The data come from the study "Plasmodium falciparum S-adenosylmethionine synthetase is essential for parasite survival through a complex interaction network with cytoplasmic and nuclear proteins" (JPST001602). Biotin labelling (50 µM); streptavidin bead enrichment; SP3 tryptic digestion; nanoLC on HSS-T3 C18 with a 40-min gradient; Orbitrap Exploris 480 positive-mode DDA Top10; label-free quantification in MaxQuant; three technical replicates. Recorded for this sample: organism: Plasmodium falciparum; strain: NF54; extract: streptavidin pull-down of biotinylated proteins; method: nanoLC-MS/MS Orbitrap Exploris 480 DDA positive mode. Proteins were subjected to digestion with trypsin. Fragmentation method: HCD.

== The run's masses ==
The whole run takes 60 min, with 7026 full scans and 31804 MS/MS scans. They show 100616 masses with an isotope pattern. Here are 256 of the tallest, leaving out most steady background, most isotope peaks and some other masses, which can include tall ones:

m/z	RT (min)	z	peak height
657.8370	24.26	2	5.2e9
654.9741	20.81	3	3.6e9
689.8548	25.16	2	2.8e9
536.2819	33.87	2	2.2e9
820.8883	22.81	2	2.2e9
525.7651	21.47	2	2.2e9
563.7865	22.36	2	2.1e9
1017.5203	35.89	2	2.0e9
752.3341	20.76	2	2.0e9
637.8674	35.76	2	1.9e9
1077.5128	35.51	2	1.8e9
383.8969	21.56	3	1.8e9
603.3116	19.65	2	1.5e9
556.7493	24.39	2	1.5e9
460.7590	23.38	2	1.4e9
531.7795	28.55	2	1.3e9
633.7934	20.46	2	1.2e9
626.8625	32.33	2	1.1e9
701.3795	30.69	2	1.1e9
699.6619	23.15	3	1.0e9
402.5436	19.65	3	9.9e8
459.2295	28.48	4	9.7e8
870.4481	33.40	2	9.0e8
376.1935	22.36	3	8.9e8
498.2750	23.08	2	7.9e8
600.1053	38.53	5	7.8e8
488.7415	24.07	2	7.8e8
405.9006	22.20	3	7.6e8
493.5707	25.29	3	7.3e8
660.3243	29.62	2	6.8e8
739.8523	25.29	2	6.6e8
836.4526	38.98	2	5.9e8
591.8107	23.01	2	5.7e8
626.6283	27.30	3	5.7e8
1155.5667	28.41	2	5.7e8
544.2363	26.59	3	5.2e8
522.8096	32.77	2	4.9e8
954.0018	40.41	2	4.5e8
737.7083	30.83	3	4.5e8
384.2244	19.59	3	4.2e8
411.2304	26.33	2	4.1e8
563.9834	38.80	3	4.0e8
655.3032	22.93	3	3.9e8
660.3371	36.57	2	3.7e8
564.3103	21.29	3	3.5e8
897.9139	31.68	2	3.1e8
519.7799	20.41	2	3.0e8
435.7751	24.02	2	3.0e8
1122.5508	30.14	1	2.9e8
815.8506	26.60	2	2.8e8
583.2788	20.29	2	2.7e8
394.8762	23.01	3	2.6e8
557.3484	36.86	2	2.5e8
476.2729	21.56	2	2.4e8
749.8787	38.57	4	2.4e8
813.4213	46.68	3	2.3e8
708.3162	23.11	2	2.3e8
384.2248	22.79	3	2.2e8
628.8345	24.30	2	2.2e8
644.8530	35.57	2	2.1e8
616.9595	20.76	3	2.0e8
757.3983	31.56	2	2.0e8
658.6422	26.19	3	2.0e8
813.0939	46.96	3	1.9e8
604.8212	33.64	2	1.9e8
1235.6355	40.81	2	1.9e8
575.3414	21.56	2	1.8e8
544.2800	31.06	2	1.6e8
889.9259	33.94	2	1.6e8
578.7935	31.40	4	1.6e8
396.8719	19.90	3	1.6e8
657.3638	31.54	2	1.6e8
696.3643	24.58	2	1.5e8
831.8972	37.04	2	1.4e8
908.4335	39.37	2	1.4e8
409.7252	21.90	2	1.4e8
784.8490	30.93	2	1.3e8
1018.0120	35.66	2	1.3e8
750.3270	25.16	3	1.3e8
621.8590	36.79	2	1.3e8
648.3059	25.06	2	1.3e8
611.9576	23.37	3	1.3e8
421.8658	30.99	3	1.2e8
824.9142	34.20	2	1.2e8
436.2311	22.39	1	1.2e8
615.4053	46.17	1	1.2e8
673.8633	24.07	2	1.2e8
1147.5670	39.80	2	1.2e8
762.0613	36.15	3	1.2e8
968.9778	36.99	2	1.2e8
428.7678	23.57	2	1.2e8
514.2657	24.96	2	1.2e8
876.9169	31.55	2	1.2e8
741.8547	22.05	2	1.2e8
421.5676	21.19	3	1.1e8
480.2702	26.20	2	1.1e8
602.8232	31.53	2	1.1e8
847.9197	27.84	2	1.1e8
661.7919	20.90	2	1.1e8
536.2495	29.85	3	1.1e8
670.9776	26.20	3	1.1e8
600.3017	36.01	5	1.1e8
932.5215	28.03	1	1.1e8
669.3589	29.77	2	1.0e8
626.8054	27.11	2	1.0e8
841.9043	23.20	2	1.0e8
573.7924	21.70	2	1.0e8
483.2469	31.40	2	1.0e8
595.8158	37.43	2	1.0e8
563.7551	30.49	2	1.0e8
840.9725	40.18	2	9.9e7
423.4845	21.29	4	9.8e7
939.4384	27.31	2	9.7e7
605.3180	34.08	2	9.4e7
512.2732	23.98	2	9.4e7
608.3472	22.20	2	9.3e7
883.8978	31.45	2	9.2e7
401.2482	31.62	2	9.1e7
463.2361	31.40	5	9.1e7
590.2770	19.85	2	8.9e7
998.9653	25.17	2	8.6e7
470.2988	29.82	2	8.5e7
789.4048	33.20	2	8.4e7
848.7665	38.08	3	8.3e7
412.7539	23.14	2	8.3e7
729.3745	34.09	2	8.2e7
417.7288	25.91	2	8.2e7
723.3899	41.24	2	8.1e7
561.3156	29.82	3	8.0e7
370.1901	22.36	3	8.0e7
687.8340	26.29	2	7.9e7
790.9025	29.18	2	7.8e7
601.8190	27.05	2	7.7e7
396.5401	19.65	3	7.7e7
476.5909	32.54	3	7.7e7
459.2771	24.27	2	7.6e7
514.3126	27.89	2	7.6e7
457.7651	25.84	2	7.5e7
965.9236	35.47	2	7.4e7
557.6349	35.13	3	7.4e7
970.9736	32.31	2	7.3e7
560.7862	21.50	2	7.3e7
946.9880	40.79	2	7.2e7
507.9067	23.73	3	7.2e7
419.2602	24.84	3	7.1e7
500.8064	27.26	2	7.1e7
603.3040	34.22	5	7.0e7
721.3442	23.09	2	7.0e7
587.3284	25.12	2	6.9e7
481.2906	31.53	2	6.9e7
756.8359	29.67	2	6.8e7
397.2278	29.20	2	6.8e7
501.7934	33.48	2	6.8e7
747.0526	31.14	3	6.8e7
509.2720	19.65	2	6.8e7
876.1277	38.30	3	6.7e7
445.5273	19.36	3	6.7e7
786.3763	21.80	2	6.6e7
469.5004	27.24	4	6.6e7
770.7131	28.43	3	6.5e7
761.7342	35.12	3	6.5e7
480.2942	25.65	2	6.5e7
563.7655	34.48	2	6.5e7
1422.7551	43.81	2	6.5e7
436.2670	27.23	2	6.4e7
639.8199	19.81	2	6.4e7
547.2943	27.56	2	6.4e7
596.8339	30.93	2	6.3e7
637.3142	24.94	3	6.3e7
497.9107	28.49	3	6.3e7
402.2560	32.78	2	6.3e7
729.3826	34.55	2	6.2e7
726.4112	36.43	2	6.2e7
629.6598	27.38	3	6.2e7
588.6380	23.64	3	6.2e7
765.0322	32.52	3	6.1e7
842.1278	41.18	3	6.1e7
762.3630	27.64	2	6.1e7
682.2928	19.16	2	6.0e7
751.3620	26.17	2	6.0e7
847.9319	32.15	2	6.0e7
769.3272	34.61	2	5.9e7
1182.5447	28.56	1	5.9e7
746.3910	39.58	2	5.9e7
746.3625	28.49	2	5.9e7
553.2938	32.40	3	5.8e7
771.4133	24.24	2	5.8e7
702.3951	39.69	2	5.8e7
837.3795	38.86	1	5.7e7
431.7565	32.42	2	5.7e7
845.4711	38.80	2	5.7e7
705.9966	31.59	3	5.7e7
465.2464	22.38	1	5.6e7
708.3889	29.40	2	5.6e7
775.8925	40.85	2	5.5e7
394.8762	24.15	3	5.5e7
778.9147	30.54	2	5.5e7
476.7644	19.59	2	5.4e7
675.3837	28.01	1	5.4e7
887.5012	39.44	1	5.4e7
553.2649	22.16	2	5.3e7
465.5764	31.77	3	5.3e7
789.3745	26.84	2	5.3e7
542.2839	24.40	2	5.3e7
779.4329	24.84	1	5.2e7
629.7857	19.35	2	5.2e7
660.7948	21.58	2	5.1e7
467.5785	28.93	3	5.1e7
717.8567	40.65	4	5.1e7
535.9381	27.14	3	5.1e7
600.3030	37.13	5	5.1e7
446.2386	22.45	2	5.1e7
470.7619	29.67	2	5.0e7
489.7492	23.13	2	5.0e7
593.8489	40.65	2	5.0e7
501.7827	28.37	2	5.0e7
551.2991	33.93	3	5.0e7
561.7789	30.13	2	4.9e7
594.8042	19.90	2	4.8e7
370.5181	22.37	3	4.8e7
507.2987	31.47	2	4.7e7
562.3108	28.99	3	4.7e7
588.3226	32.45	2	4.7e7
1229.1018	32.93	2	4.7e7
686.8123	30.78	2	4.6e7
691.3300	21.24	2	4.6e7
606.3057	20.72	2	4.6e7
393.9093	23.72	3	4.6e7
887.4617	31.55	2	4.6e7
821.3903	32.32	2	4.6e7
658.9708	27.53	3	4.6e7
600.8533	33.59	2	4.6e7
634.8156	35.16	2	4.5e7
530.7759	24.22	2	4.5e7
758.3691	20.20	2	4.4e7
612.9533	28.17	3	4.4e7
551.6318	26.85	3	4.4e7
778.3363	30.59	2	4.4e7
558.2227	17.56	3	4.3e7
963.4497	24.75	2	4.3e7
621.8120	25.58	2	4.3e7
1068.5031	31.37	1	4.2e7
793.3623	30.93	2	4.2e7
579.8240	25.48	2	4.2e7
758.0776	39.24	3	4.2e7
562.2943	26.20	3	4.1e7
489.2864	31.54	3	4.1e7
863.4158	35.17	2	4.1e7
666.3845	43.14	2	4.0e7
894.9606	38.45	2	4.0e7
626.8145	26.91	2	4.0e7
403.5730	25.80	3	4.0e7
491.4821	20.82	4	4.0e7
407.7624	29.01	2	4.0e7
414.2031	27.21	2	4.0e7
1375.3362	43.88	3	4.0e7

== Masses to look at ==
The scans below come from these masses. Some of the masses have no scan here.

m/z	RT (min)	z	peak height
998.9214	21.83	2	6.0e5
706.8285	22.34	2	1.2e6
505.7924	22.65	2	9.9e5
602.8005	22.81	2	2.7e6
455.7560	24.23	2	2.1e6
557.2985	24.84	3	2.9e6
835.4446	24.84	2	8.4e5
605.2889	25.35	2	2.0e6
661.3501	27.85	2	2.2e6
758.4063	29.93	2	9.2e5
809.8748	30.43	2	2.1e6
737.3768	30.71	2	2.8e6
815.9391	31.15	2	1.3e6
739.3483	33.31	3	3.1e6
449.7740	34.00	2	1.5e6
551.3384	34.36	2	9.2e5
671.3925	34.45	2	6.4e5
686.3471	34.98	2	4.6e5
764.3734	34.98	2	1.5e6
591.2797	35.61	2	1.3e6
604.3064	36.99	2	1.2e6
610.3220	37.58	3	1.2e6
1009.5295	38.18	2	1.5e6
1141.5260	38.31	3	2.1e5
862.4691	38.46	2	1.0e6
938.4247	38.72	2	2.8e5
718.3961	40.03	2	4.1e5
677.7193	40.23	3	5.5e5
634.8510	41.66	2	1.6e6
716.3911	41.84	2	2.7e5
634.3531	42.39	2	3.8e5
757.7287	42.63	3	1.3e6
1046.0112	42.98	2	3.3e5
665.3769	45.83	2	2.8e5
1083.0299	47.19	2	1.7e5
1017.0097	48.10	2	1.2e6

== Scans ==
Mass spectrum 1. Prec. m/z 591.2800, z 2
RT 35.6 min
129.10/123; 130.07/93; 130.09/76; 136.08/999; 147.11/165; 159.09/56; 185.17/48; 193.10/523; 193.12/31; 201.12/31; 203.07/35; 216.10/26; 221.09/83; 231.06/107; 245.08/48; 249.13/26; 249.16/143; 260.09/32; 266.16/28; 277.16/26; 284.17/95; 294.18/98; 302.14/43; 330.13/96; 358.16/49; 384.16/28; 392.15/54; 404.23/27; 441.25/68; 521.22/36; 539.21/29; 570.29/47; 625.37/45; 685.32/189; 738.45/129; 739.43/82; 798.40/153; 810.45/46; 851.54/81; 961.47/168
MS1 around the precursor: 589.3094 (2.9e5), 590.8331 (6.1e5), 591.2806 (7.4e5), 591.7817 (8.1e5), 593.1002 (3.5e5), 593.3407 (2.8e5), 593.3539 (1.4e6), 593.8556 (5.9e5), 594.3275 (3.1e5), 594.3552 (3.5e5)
Rank 1: GYYIDEFFK
Chance of being right: 0.99
Next best: -
Fragment matches:
y1 147.11
y2 294.18
y3 441.25
y4 570.29
y5 685.32
y6 798.40
y7 961.47
b2 221.09
b3 384.16
y1-H2O 129.10
y1-NH3 130.09
y2-NH3 277.16
a2 193.10
internal DE 245.08
internal IDE 358.16
internal DEF 392.15
immonium Y 136.08

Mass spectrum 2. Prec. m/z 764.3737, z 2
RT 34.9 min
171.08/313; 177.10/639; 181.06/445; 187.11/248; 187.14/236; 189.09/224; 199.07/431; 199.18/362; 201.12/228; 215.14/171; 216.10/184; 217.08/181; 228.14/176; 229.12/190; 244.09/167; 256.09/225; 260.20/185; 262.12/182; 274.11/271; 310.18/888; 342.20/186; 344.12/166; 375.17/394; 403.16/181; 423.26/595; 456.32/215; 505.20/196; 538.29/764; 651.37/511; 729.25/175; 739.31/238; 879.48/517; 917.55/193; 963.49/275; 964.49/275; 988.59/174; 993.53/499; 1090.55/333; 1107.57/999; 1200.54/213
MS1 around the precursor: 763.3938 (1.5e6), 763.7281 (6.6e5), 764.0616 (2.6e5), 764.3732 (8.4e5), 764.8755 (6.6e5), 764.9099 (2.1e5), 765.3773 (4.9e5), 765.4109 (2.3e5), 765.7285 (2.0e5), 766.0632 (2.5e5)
Rank 1: ESGFNNDLLDLYK
Chance of being right: 0.99
Next best: -
Fragment matches:
y2 310.18
y3 423.26
y4 538.29
y5 651.37
y7 879.48
y8 993.53
y9 1107.57
b2 217.08
b3 274.11
y9-NH3 1090.55
b2-H2O 199.07
b3-H2O 256.09
b4-H2O 403.16
b11-H2O 1200.54
a2 189.09
internal DL-CO 201.12
internal DL 229.12
internal FN 262.12
internal DLL 342.20
internal NND 344.12

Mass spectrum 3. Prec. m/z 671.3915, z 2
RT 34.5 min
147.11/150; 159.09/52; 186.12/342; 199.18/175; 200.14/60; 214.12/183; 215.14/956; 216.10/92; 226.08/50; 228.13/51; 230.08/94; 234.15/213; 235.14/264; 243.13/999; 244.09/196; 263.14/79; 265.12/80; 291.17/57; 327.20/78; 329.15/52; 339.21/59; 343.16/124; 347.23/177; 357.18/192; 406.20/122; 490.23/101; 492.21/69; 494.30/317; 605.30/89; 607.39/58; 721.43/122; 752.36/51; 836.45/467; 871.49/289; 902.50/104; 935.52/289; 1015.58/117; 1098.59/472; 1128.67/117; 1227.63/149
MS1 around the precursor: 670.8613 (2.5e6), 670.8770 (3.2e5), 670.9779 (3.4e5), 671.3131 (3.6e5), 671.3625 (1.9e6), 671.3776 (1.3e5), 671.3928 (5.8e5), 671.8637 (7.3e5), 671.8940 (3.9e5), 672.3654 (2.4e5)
Rank 1: NVIIDNVNSLIK
Chance of being right: 0.90
Next best: -
Fragment matches:
y1 147.11
y8 902.50
y9 1015.58
y10 1128.67
b2 214.12
b3 327.20
a2 186.12
Probable second peptide in the scan: IEYVDNIFLSK, charge 2, m/z 670.86; its peaks: y2 234.15, b2 243.13, y3 347.23, b3 406.20, y4 494.30, y6 721.43, y7 836.45, y8 935.52, y9 1098.59, y10 1227.63

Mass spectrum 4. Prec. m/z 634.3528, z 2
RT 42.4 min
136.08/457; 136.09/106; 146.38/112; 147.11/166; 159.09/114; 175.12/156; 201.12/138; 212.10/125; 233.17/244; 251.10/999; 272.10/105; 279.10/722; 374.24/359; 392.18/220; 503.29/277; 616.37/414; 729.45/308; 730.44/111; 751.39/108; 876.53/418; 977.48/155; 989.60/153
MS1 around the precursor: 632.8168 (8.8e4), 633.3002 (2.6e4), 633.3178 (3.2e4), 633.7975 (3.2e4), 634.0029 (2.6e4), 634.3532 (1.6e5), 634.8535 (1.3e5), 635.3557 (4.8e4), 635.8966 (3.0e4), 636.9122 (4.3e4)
Rank 1: DYLFLIENLK
Chance of being right: 0.99
Next best: -
Fragment matches:
y1 147.11
y3 374.24
y4 503.29
y5 616.37
y6 729.45
y7 876.53
y8 989.60
b2 279.10
b3 392.18
a2 251.10
immonium Y 136.08

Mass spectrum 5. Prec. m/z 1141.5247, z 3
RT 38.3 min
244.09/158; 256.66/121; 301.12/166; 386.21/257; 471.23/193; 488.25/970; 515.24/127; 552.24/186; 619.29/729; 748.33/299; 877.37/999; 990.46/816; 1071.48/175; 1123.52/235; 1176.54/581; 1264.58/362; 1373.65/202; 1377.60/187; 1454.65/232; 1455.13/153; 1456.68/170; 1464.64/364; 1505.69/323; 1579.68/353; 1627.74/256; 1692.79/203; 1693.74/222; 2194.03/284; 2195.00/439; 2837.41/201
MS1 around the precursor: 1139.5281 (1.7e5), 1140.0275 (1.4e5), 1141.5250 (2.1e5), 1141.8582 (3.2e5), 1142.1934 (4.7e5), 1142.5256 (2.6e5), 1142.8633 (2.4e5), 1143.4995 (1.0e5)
Rank 1: GLDGATYDLEGHPQYLLDSNSWIEEMPSER
Chance of being right: 0.90
Next best: -
Fragment matches:
y4 488.25
y5 619.29
y6 748.33
y7 877.37
y8 990.46
y9 1176.54
y11 1377.60
y12 1464.64
y13 1579.68
y18 2194.03
b6 515.24
b14 1454.65
y4-NH3 471.23
b20-H2O++ 1071.48
b23-H2O++ 1264.58
internal DGA 244.09

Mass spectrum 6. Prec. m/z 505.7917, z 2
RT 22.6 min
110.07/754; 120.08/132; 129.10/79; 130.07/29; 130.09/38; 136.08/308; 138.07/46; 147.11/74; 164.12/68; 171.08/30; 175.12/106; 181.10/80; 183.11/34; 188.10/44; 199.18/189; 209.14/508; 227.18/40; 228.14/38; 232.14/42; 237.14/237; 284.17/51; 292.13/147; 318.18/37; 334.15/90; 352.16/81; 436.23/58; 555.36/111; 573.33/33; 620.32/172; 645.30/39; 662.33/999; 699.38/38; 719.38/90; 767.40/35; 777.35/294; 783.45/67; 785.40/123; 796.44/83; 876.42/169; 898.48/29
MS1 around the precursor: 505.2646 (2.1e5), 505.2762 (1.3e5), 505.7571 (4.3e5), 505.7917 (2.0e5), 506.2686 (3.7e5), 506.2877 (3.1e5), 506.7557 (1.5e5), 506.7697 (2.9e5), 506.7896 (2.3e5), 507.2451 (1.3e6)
Rank 1: LNNNPLIGR
Chance of being right: 0.90
Next best: -
Fragment matches:
y1 175.12
y2 232.14
y5 555.36
y7 783.45
b2 228.14

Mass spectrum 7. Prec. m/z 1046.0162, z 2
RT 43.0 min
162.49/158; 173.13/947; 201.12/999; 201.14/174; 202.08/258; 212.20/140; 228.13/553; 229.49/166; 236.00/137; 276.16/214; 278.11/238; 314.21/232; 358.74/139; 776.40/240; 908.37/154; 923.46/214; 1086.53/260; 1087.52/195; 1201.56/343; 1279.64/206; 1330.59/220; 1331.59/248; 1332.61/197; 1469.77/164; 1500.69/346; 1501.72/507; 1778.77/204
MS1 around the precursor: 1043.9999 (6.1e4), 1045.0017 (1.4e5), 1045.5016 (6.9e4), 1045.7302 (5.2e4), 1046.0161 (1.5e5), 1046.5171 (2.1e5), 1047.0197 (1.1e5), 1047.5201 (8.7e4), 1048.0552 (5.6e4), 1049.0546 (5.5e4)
Rank 1: TVINYGLEDYFC(+57.02)NLIEK
Chance of being right: 0.99
Next best: -
Fragment matches:
y2 276.16
y6 776.40
y7 923.46
y8 1086.53
y9 1201.56
y10 1330.59
y12 1500.69
b2 201.12
b3 314.21
a2 173.13
internal IN 228.13
internal NY 278.11
y10 isotope 1331.59

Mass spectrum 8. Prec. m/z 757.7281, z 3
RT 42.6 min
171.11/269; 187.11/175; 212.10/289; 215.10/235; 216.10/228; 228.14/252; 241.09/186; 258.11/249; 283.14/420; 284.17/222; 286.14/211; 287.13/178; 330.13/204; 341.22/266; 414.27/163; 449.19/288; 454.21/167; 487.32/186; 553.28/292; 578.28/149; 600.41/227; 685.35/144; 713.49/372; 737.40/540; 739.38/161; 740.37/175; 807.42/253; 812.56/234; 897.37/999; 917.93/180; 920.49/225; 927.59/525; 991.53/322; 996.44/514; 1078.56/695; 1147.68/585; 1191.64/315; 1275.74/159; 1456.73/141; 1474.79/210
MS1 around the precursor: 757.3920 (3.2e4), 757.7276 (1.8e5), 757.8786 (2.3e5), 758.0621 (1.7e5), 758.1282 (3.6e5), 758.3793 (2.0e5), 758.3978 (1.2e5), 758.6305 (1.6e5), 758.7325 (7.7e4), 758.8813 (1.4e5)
Rank 1: TNTHVNDDVQGYDVLLNLLK
Chance of being right: 0.99
Next best: -
Fragment matches:
y4 487.32
y5 600.41
y6 713.49
y7 812.56
y8 927.59
y10 1147.68
y11 1275.74
b2 216.10
b4 454.21
b5 553.28
b8 897.37
b8++ 449.19
b9 996.44
internal DV-CO 187.11
internal DV 215.10
internal VQ 228.14
internal DDV 330.13
internal LLN 341.22

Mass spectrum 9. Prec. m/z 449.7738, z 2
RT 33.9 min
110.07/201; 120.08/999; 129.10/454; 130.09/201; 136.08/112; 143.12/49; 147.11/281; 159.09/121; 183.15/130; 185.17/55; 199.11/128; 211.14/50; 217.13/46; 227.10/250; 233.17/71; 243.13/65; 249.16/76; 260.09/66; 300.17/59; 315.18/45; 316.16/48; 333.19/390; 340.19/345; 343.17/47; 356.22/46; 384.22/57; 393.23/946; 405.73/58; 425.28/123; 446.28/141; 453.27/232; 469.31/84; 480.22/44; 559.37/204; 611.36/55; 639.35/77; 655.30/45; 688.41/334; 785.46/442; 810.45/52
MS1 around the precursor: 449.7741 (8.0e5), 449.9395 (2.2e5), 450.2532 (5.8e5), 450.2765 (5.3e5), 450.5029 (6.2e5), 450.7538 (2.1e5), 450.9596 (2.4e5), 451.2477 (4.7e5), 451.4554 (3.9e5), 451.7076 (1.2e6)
Rank 1: LPELIWK
Chance of being right: 0.99
Next best: -
Fragment matches:
y1 147.11
y2 333.19
y3 446.28
y4 559.37
y5 688.41
y6 785.46
y6++ 393.23
b2 211.14
b3 340.19
b4 453.27
y1-H2O 129.10
y1-NH3 130.09
y2-H2O 315.18
y2-NH3 316.16
y6-H2O++ 384.22
a2 183.15
a4 425.28
internal PE-CO 199.11
internal PE 227.10
internal EL 243.13
internal IW 300.17
internal ELI 356.22
internal PELIW 639.35
immonium W 159.09

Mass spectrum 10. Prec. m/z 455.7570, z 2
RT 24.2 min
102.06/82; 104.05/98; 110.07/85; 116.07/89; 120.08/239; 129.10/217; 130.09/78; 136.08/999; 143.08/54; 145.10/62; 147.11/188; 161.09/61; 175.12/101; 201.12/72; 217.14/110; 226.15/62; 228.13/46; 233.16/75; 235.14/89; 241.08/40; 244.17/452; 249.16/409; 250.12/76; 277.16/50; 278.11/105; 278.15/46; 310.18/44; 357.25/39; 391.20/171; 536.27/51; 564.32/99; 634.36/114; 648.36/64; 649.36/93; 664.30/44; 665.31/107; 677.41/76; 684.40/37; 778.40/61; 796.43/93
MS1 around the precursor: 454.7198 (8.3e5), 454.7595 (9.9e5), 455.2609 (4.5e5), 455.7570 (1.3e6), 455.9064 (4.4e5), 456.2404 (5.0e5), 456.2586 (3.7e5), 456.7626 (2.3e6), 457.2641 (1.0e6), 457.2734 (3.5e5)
Rank 1: YINYIPK
Chance of being right: 0.95
Next best: -
Fragment matches:
y1 147.11
y2 244.17
y3 357.25
y5 634.36
b2 277.16
b3 391.20
y1-H2O 129.10
y1-NH3 130.09
y2-H2O 226.15
a2 249.16
internal IN 228.13
internal NY-CO 250.12
internal NY 278.11
immonium Y 136.08

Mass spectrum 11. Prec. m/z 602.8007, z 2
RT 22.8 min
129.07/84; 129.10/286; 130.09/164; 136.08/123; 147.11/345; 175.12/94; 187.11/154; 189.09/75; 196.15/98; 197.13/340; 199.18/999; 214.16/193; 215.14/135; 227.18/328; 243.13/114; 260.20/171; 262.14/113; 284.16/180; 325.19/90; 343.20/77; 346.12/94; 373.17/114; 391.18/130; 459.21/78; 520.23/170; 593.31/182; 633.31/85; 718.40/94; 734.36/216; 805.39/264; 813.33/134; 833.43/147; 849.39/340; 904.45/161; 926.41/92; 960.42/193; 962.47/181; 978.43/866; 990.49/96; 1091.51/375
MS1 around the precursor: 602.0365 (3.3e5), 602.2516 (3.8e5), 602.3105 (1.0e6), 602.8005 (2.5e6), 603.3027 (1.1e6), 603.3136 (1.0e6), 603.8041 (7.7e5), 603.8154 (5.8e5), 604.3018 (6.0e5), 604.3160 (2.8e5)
Rank 1: ILEDTLEEDK
Chance of being right: 0.99
Next best: -
Fragment matches:
y1 147.11
y2 262.14
y3 391.18
y4 520.23
y5 633.31
y6 734.36
y7 849.39
y8 978.43
y9 1091.51
b2 227.18
y1-H2O 129.10
y1-NH3 130.09
y3-H2O 373.17
y8-H2O 960.42
a2 199.18
internal TL-H2O 197.13
internal TL 215.14
internal LE 243.13
internal EDT 346.12
internal LEDT 459.21

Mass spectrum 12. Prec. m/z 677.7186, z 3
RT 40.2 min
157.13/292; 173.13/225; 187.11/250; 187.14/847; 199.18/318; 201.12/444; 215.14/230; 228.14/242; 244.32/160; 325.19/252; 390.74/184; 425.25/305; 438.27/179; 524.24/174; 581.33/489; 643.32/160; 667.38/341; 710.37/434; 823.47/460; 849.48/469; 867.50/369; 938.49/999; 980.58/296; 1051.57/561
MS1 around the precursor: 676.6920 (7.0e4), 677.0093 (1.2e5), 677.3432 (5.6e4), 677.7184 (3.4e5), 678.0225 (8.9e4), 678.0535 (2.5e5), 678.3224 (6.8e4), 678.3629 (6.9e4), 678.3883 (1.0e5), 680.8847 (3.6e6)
Rank 1: DVKPINISLIDLEYTAVK
Chance of being right: 0.90
Next best: -
Fragment matches:
y5 581.33
y6 710.37
y7 823.47
y8 938.49
y9 1051.57
b6 667.38
b7++ 390.74
b8 867.50
b9 980.58
y4-NH3++ 201.12
b3-H2O 325.19
b8-H2O 849.48
b8-H2O++ 425.25
a2 187.11
internal IN 228.14
internal PINI 438.27

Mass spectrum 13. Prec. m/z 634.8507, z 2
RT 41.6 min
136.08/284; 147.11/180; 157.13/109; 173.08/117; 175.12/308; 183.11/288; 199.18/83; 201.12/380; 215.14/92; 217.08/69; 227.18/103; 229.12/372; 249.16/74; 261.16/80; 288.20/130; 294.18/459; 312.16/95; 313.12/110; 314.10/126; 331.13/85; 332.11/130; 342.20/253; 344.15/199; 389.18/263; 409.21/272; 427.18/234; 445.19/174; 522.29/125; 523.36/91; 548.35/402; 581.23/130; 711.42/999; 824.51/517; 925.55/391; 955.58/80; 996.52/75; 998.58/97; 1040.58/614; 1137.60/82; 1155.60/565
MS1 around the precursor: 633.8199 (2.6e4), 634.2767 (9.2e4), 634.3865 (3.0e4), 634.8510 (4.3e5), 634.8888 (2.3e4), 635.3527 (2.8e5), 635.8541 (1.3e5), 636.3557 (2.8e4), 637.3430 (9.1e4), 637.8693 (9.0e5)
Rank 1: LDDTLYFLLR
Chance of being right: 0.99
Next best: -
Fragment matches:
y1 175.12
y2 288.20
y4 548.35
y5 711.42
y6 824.51
y7 925.55
y8 1040.58
y9 1155.60
b2 229.12
b3 344.15
b4 445.19
y9-H2O 1137.60
b4-H2O 427.18
a2 201.12
internal LL-CO 199.18
internal TL 215.14
internal DT 217.08
internal LL 227.18
internal FL 261.16
internal DDT-H2O 314.10
internal DDT 332.11
immonium Y 136.08

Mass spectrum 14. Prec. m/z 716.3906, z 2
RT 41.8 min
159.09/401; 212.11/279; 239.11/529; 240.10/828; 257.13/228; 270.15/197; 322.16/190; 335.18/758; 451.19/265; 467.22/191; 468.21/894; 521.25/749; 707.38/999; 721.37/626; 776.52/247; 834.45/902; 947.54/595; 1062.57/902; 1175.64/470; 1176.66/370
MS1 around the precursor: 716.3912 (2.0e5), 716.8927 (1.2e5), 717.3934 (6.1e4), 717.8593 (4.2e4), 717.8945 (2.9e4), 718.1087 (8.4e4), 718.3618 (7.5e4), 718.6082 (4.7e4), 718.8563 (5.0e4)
Rank 1: QQLDIISLWGMK
Chance of being right: 0.99
Next best: -
Fragment matches:
y3 335.18
y4 521.25
y6 721.37
y7 834.45
y8 947.54
y9 1062.57
y10 1175.64
b2 257.13
b2-H2O 239.11
b2-NH3 240.10
b4-H2O 467.22
b4-NH3 468.21
prec-H2O++ 707.38
immonium W 159.09

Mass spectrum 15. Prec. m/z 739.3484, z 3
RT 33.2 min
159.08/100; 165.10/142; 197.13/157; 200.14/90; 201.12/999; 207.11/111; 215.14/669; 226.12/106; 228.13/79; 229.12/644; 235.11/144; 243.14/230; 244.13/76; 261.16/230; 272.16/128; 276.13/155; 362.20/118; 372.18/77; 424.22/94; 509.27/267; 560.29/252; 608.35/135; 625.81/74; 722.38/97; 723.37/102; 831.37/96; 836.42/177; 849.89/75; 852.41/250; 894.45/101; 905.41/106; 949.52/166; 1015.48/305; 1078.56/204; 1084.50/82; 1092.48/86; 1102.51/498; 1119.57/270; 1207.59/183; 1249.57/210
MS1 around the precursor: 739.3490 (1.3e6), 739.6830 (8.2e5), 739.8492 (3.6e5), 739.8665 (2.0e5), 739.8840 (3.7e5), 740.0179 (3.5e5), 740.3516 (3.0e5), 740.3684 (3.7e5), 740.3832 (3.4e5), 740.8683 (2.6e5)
Rank 1: EIFQNINQHNFFMEYNK
Chance of being right: 0.90
Next best: -
Fragment matches:
y2 261.16
y3 424.22
y6 831.37
y8 1092.48
y13++ 849.89
b2 243.14
y2-NH3 244.13
y14-NH3++ 905.41
a2 215.14
a3 362.20
Probable second peptide in the scan: SALEELNNVFTNK, charge 2, m/z 739.88; its peaks: b2 159.08, b3 272.16, y4 509.27, y6 722.38, y7 836.42, y8 949.52, y9 1078.56

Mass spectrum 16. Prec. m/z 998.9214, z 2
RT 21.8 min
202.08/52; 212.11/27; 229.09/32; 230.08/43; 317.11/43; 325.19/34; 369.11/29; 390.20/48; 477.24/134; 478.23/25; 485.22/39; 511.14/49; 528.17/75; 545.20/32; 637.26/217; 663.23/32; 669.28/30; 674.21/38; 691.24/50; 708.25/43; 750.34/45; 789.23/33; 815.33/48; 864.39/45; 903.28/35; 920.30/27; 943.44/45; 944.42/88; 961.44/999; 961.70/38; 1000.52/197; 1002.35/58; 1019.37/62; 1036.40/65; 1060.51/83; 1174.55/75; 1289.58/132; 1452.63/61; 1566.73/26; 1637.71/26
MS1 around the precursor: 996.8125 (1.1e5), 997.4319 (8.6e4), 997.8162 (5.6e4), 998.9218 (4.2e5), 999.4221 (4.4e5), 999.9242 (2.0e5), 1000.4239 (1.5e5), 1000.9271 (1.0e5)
Rank 1: SNDNNYDNVPNIC(+57.02)SNEK
Chance of being right: 0.99
Next best: -
Fragment matches:
y3 390.20
y4 477.24
y5 637.26
y6 750.34
y7 864.39
y8 961.44
y9 1060.51
y10 1174.55
y11 1289.58
y12 1452.63
b2 202.08
b3 317.11
b5 545.20
b6 708.25
b9 1036.40
y8-H2O 943.44
y8-NH3 944.42
b5-NH3 528.17
b6-NH3 691.24
b8-NH3 920.30
b9-NH3 1019.37
internal PN 212.11
internal NN 229.09
internal ND 230.08
internal PNI 325.19

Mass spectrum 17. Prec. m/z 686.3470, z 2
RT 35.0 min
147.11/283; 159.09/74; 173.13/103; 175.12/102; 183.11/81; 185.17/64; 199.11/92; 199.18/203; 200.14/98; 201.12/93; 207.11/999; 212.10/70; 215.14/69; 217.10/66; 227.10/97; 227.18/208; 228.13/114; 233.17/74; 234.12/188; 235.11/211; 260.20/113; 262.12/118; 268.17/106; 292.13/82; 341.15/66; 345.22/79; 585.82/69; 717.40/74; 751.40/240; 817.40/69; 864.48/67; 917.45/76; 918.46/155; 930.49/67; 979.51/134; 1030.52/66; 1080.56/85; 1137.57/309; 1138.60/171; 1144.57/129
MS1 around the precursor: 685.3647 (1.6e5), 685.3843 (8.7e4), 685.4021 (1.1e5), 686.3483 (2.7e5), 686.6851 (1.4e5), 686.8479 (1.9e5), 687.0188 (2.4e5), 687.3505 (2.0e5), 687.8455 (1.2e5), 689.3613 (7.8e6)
Rank 1: SFGTDITENFLK
Chance of being right: 0.99
Next best: -
Fragment matches:
y1 147.11
y2 260.20
y6 751.40
y7 864.48
y8 979.51
y9 1080.56
y10 1137.57
b2 235.11
b3 292.13
b2-H2O 217.10
a2 207.11
internal IT 215.14
internal NF-CO 234.12
internal NF 262.12

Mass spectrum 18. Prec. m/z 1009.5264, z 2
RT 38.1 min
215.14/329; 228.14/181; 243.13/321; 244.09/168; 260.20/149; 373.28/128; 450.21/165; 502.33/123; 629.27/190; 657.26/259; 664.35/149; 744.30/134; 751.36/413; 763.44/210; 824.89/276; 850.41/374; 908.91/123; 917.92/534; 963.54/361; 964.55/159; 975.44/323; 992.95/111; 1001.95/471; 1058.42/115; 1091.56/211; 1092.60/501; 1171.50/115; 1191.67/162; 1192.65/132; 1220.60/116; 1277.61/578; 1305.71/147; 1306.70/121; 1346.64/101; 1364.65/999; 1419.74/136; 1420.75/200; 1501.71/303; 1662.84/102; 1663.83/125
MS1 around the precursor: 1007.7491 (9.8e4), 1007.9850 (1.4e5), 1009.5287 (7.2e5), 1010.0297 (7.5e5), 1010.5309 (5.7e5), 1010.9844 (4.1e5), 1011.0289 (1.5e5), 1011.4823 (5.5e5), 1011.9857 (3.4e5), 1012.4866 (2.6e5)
Rank 1: ELLNENNVESLNFEIIK
Chance of being right: 0.99
Next best: -
Fragment matches:
y2 260.20
y3 373.28
y4 502.33
y6 763.44
y9 1092.60
y10 1191.67
y11 1305.71
y12 1419.74
y14 1662.84
b2 243.13
a2 215.14
y12 isotope 1420.75
y14 isotope 1663.83

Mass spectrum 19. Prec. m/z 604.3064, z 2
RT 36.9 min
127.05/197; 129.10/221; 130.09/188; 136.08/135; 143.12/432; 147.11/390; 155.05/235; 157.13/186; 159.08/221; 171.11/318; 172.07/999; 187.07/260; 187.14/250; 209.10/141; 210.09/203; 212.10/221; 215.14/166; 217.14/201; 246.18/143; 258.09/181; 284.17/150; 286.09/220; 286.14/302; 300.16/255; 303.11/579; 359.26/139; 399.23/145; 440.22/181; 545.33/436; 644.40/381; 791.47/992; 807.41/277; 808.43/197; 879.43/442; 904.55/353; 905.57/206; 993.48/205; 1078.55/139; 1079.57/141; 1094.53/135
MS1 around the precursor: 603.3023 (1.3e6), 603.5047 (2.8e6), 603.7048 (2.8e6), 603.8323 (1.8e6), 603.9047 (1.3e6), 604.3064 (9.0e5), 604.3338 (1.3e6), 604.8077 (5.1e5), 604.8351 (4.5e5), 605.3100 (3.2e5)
Rank 1: ITNPFEDMLK
Chance of being right: 0.90
Next best: -
Fragment matches:
y1 147.11
y7 879.43
y7++ 440.22
y8 993.48
y9 1094.53
b2 215.14
y1-H2O 129.10
y1-NH3 130.09
a2 187.14

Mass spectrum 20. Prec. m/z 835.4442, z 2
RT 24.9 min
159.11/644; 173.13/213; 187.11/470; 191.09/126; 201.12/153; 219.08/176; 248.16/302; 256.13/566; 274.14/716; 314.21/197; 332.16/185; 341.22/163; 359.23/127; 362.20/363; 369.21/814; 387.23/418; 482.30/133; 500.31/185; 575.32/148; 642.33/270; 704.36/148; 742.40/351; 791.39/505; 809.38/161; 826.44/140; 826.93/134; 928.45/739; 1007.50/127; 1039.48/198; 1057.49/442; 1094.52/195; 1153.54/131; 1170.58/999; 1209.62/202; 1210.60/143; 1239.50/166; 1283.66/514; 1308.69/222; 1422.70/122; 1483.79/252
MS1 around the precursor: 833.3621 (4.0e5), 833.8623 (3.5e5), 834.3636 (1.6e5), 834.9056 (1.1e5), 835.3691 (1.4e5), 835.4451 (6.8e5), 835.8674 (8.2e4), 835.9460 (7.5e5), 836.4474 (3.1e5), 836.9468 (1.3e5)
Rank 1: SVSIILEHSENVNTK
Chance of being right: 0.99
Next best: -
Fragment matches:
y2 248.16
y3 362.20
y5 575.32
y6 704.36
y7 791.39
y8 928.45
y9 1057.49
y10 1170.58
y11 1283.66
y11++ 642.33
y13 1483.79
y13++ 742.40
b2 187.11
b3 274.14
b4 387.23
b5 500.31
b11 1209.62
b12 1308.69
b13 1422.70
y9-H2O 1039.48
y10-NH3 1153.54
b3-H2O 256.13
b4-H2O 369.21
b5-H2O 482.30
a2 159.11
a4 359.23
prec-H2O++ 826.44
prec-NH3++ 826.93
internal SI-CO 173.13
internal SI 201.12
internal SII 314.21

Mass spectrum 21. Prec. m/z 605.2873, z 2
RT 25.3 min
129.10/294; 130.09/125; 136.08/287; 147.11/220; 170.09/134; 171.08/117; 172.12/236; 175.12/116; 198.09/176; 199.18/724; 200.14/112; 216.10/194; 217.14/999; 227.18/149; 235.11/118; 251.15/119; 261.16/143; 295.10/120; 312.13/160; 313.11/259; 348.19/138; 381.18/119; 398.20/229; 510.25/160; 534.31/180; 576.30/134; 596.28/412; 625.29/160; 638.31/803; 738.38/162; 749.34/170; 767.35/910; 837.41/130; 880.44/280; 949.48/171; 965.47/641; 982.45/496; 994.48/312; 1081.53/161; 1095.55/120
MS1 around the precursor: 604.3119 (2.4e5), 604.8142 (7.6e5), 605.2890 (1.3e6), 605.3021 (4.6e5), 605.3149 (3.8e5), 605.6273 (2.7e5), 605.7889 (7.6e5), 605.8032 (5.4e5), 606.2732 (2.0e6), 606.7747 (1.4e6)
Rank 1: QSNIEGAFMGR
Chance of being right: 0.99
Next best: -
Fragment matches:
y1 175.12
y4 510.25
y6 638.31
y7 767.35
y8 880.44
y9 994.48
y10 1081.53
b2 216.10
y7-H2O 749.34
b2-H2O 198.09
b3-H2O 312.13
b3-NH3 313.11
prec-H2O++ 596.28
Probable second peptide in the scan: LLDELNYSNK, charge 2, m/z 604.81; its peaks: y1 147.11, b2 227.18, y2 261.16, y3 348.19, y5 625.29, y6 738.38, y8 982.45

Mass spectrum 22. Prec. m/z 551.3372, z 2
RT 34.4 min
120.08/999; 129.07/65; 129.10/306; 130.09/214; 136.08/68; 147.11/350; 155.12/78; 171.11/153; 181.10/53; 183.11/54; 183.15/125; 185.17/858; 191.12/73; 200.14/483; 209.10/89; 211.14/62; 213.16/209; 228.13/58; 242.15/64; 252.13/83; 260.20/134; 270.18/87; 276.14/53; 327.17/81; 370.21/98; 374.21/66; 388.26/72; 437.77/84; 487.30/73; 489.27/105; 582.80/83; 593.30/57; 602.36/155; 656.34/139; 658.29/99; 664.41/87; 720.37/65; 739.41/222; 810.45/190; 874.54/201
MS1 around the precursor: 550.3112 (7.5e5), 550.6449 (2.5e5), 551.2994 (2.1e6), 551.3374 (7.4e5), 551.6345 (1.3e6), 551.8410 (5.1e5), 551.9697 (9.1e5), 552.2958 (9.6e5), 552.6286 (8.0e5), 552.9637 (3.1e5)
Rank 1: NIPLYILQK
Chance of being right: 0.95
Next best: -
Fragment matches:
y1 147.11
y3 388.26
y7 874.54
y7++ 437.77
b2 228.13
y1-H2O 129.10
y1-NH3 130.09
a2 200.14
internal PLY 374.21
internal IPLY 487.30
immonium Y 136.08

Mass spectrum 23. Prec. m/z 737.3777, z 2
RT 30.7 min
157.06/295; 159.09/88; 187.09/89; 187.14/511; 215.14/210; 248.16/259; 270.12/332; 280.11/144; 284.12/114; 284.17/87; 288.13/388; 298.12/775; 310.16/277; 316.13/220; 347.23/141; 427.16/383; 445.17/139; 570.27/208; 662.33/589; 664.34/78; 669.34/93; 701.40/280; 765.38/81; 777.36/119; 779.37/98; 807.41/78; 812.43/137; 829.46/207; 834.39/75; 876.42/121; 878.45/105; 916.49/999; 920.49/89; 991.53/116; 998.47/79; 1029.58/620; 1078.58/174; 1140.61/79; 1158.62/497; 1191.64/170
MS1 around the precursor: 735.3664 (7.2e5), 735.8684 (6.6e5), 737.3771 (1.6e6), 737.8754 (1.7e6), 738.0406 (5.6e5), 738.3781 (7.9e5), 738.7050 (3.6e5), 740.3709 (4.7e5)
Rank 1: EWELSQK(+226.08)VTK
Chance of being right: 0.90
Next best: -
Fragment matches:
y2 248.16
y3 347.23
y4 701.40
y5 829.46
y6 916.49
y7 1029.58
y8 1158.62
b2 316.13
b3 445.17
y5-NH3 812.43
y8-H2O 1140.61
y9-NH3++ 664.34
b2-H2O 298.12
b3-H2O 427.16
a2 288.13
internal SQK(+226.08) 570.27
internal SQK(+226.08)V 669.34
immonium W 159.09

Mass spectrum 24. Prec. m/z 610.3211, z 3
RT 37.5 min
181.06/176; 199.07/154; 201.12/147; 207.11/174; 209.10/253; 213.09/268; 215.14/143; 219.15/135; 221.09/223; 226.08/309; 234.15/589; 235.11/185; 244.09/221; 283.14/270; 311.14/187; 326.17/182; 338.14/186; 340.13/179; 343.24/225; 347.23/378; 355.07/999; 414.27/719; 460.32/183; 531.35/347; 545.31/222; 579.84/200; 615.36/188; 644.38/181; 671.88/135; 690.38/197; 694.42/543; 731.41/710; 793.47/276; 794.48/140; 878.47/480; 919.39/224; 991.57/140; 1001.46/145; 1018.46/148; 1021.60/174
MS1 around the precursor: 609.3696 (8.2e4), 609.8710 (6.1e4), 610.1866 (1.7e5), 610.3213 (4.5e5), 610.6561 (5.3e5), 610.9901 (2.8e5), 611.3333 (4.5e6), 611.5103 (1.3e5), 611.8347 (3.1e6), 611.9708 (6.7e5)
Rank 1: ENNELAHEVVYAILSK
Chance of being right: 0.99
Next best: -
Fragment matches:
y2 234.15
y3 347.23
y4 460.32
y5 531.35
y6 694.42
y9 1021.60
y10++ 579.84
y11++ 615.36
y12++ 671.88
b2 244.09
b2-H2O 226.08
b3-H2O 340.13
b8-H2O 919.39
b9-H2O 1018.46

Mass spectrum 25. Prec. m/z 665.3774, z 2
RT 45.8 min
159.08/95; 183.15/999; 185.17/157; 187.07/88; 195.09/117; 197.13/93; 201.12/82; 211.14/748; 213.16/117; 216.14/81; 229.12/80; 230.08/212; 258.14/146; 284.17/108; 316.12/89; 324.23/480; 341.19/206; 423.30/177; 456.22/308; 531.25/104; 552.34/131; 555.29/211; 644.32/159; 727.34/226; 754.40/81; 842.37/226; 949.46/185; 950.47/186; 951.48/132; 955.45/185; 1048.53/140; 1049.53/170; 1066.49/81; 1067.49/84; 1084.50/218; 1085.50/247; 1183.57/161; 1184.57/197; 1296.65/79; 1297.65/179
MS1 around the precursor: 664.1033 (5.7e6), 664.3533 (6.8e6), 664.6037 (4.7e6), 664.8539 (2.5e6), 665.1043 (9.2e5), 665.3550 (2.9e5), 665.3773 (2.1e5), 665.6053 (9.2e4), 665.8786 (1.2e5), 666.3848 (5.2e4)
Rank 1: DNLSIIDIIWK
Chance of being right: 0.60
Next best: other (confidence 0.40)
Fragment matches:
b2 230.08

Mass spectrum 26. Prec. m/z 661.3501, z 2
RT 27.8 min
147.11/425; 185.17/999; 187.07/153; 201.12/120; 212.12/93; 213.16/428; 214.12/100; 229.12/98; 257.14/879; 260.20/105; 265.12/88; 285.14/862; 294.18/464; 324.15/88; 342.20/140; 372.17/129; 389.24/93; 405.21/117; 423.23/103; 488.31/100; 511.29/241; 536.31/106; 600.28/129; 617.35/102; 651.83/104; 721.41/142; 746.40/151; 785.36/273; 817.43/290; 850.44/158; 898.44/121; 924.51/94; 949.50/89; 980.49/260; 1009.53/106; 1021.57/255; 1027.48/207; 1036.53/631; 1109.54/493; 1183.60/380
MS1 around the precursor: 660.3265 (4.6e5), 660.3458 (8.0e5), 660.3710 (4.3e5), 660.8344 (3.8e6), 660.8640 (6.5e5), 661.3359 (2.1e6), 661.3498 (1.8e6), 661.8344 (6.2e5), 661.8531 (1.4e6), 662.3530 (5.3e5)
Rank 1: LVEYAEEVELK
Chance of being right: 0.99
Next best: -
Fragment matches:
y1 147.11
y2 260.20
y3 389.24
y4 488.31
y5 617.35
y6 746.40
y7 817.43
y8 980.49
y9 1109.54
b2 213.16
b3 342.20
a2 185.17
Probable second peptide in the scan: HFSVEGQLEFK, charge 2, m/z 660.83; its peaks: b2 285.14, y2 294.18, b3 372.17, y3 423.23, y4 536.31, b5 600.28, b7 785.36, b8 898.44, y8 949.50, b9 1027.48, y9 1036.53, y10 1183.60

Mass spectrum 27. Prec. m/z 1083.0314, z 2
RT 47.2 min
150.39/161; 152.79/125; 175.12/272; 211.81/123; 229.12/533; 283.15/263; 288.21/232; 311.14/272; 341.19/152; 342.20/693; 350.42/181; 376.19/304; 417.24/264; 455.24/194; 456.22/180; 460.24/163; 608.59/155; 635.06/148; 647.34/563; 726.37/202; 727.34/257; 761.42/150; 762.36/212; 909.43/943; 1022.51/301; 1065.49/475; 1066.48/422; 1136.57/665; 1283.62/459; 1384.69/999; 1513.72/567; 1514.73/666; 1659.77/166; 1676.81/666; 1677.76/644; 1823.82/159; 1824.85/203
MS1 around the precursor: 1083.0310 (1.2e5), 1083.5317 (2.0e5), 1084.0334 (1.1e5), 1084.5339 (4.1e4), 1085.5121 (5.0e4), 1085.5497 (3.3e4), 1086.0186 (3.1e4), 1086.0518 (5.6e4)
Rank 1: IDIFYETFNIFDTEEIR
Chance of being right: 0.99
Next best: -
Fragment matches:
y1 175.12
y2 288.21
y3 417.24
y5 647.34
y6 762.36
y7 909.43
y8 1022.51
y9 1136.57
y10 1283.62
y11 1384.69
y12 1513.72
y13 1676.81
y14 1823.82
b2 229.12
b3 342.20
y13-NH3 1659.77
internal FY-CO 283.15
internal FY 311.14
internal DIF 376.19
y12 isotope 1514.73

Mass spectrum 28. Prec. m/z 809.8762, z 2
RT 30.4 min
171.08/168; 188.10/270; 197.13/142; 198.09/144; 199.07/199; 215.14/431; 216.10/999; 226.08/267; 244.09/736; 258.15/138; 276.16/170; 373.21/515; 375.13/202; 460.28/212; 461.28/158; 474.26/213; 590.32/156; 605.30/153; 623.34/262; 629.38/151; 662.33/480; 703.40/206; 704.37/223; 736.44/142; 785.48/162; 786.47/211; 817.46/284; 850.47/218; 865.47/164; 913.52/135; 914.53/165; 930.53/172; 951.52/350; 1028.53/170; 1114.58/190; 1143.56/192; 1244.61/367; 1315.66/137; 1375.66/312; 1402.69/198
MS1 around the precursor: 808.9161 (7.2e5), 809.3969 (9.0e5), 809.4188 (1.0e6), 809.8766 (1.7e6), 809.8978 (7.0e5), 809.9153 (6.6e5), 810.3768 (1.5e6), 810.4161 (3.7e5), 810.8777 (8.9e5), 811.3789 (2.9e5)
Rank 1: NEMTDYEIYAIEK
Chance of being right: 0.90
Next best: -
Fragment matches:
y2 276.16
y4 460.28
y5 623.34
y7 865.47
y8 1028.53
y9 1143.56
y10 1244.61
y11 1375.66
b2 244.09
b3 375.13
y2-H2O 258.15
b2-H2O 226.08
a2 216.10
Probable second peptide in the scan: NTSSNYTFLENSLK, charge 2, m/z 809.40; its peaks: y4 461.28, y5 590.32, y6 703.40, y7 850.47, y8 951.52, y9 1114.58, y11 1315.66, y12 1402.69

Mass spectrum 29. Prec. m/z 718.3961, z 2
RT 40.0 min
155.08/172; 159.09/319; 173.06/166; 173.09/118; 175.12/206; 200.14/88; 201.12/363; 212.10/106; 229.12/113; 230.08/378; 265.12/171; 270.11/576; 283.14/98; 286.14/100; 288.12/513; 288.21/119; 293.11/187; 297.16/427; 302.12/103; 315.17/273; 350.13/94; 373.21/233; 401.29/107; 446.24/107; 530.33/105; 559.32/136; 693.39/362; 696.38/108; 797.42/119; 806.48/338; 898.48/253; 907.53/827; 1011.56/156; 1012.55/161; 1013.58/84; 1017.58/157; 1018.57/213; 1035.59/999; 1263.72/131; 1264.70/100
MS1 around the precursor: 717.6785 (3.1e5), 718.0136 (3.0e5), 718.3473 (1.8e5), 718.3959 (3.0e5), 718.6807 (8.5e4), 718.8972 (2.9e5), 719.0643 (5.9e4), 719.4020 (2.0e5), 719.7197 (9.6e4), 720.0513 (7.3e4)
Rank 1: ATDIQTLYEILR
Chance of being right: 0.99
Next best: -
Fragment matches:
y1 175.12
y2 288.21
y3 401.29
y4 530.33
y5 693.39
y6 806.48
y7 907.53
y8 1035.59
b2 173.09
b3 288.12
y8-H2O 1017.58
y8-NH3 1018.57
b2-H2O 155.08
b3-H2O 270.11
internal DI-CO 201.12
internal DI 229.12
internal YE-CO 265.12
internal YE 293.11

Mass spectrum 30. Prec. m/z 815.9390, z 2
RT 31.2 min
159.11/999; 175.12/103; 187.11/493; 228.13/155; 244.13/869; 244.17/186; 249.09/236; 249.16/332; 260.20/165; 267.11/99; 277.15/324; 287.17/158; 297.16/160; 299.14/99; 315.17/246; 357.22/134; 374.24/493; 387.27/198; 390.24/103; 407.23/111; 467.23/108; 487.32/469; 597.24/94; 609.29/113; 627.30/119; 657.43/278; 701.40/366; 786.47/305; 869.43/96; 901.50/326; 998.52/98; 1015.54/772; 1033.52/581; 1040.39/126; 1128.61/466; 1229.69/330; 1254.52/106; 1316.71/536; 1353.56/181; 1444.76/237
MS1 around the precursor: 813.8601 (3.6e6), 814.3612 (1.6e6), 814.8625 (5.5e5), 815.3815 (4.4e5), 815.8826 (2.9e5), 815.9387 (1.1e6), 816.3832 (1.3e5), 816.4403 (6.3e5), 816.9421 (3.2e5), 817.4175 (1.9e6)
Rank 1: SVGASTLNDEGIINLK
Chance of being right: 0.99
Next best: -
Fragment matches:
y2 260.20
y3 374.24
y4 487.32
y6 657.43
y7 786.47
y8 901.50
y9 1015.54
y10 1128.61
y11 1229.69
y12 1316.71
y14 1444.76
b2 187.11
b3 244.13
b4 315.17
y3-NH3 357.22
y9-NH3 998.52
b4-H2O 297.16
a2 159.11
a4 287.17
internal LN 228.13

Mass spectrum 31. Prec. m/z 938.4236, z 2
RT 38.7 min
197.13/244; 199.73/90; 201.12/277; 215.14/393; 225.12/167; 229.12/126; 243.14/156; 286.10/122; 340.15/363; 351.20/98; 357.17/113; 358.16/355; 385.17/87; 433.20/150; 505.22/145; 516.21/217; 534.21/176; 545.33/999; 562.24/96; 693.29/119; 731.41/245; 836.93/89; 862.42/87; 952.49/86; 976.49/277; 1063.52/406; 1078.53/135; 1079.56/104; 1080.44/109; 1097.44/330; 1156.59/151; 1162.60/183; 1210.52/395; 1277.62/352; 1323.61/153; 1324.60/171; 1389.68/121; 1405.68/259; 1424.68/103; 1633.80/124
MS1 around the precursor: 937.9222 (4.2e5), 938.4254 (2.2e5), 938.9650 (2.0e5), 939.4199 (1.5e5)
Rank 1: ESSFTILC(+57.02)PFMEGNDK selected as M+1
Chance of being right: 0.90
Next best: -
Fragment matches:
y4 433.20
y5 562.24
y6 693.29
y9 1097.44
y10 1210.52
y11 1323.61
y12 1424.68
b3-H2O 286.10
b5-H2O 534.21
y11 isotope 1324.60

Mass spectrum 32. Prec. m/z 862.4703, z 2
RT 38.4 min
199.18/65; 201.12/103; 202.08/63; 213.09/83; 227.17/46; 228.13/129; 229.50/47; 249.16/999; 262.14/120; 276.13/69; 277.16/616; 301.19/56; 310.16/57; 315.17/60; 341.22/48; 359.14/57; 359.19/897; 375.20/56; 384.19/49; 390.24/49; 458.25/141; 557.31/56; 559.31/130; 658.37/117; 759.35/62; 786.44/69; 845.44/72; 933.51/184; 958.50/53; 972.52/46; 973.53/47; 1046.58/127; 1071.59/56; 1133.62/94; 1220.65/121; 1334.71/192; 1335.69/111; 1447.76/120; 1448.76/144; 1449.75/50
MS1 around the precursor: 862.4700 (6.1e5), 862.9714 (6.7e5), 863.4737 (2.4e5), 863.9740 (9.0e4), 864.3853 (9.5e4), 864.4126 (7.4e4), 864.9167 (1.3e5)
Rank 1: YILNSSLFQVTVPDK
Chance of being right: 0.99
Next best: -
Fragment matches:
y2 262.14
y3 359.19
y4 458.25
y5 559.31
y6 658.37
y7 786.44
y8 933.51
y9 1046.58
y10 1133.62
y11 1220.65
y12 1334.71
y13 1447.76
b2 277.16
b3 390.24
a2 249.16
internal IL-CO 199.18
internal SL 201.12
internal NS 202.08
internal PD 213.09
internal IL 227.17
internal LN 228.13
internal FQ 276.13
internal LNS 315.17
y13 isotope 1448.76

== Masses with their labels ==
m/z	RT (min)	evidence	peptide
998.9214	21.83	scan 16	SNDNNYDNVPNIC(+57.02)SNEK
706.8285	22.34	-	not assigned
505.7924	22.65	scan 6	LNNNPLIGR
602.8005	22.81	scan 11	ILEDTLEEDK
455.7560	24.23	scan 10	YINYIPK
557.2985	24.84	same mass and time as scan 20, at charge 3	SVSIILEHSENVNTK
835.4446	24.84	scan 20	SVSIILEHSENVNTK
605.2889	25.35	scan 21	QSNIEGAFMGR
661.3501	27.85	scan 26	LVEYAEEVELK
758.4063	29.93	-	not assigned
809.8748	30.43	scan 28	NEMTDYEIYAIEK
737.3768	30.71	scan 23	EWELSQK(+226.08)VTK
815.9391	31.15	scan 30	SVGASTLNDEGIINLK
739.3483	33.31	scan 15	EIFQNINQHNFFMEYNK
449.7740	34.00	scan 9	LPELIWK
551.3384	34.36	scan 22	NIPLYILQK
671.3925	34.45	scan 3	NVIIDNVNSLIK
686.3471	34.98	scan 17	SFGTDITENFLK
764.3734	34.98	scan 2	ESGFNNDLLDLYK
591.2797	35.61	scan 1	GYYIDEFFK
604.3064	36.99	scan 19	ITNPFEDMLK
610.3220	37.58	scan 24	ENNELAHEVVYAILSK
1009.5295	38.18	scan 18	ELLNENNVESLNFEIIK
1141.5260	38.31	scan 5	GLDGATYDLEGHPQYLLDSNSWIEEMPSER
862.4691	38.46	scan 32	YILNSSLFQVTVPDK
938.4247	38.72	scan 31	ESSFTILC(+57.02)PFMEGNDK selected as M+1
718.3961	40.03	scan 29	ATDIQTLYEILR
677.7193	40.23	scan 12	DVKPINISLIDLEYTAVK
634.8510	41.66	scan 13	LDDTLYFLLR
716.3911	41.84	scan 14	QQLDIISLWGMK
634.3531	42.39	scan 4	DYLFLIENLK
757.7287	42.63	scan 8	TNTHVNDDVQGYDVLLNLLK
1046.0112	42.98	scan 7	TVINYGLEDYFC(+57.02)NLIEK
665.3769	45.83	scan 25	DNLSIIDIIWK (uncertain)
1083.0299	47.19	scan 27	IDIFYETFNIFDTEEIR
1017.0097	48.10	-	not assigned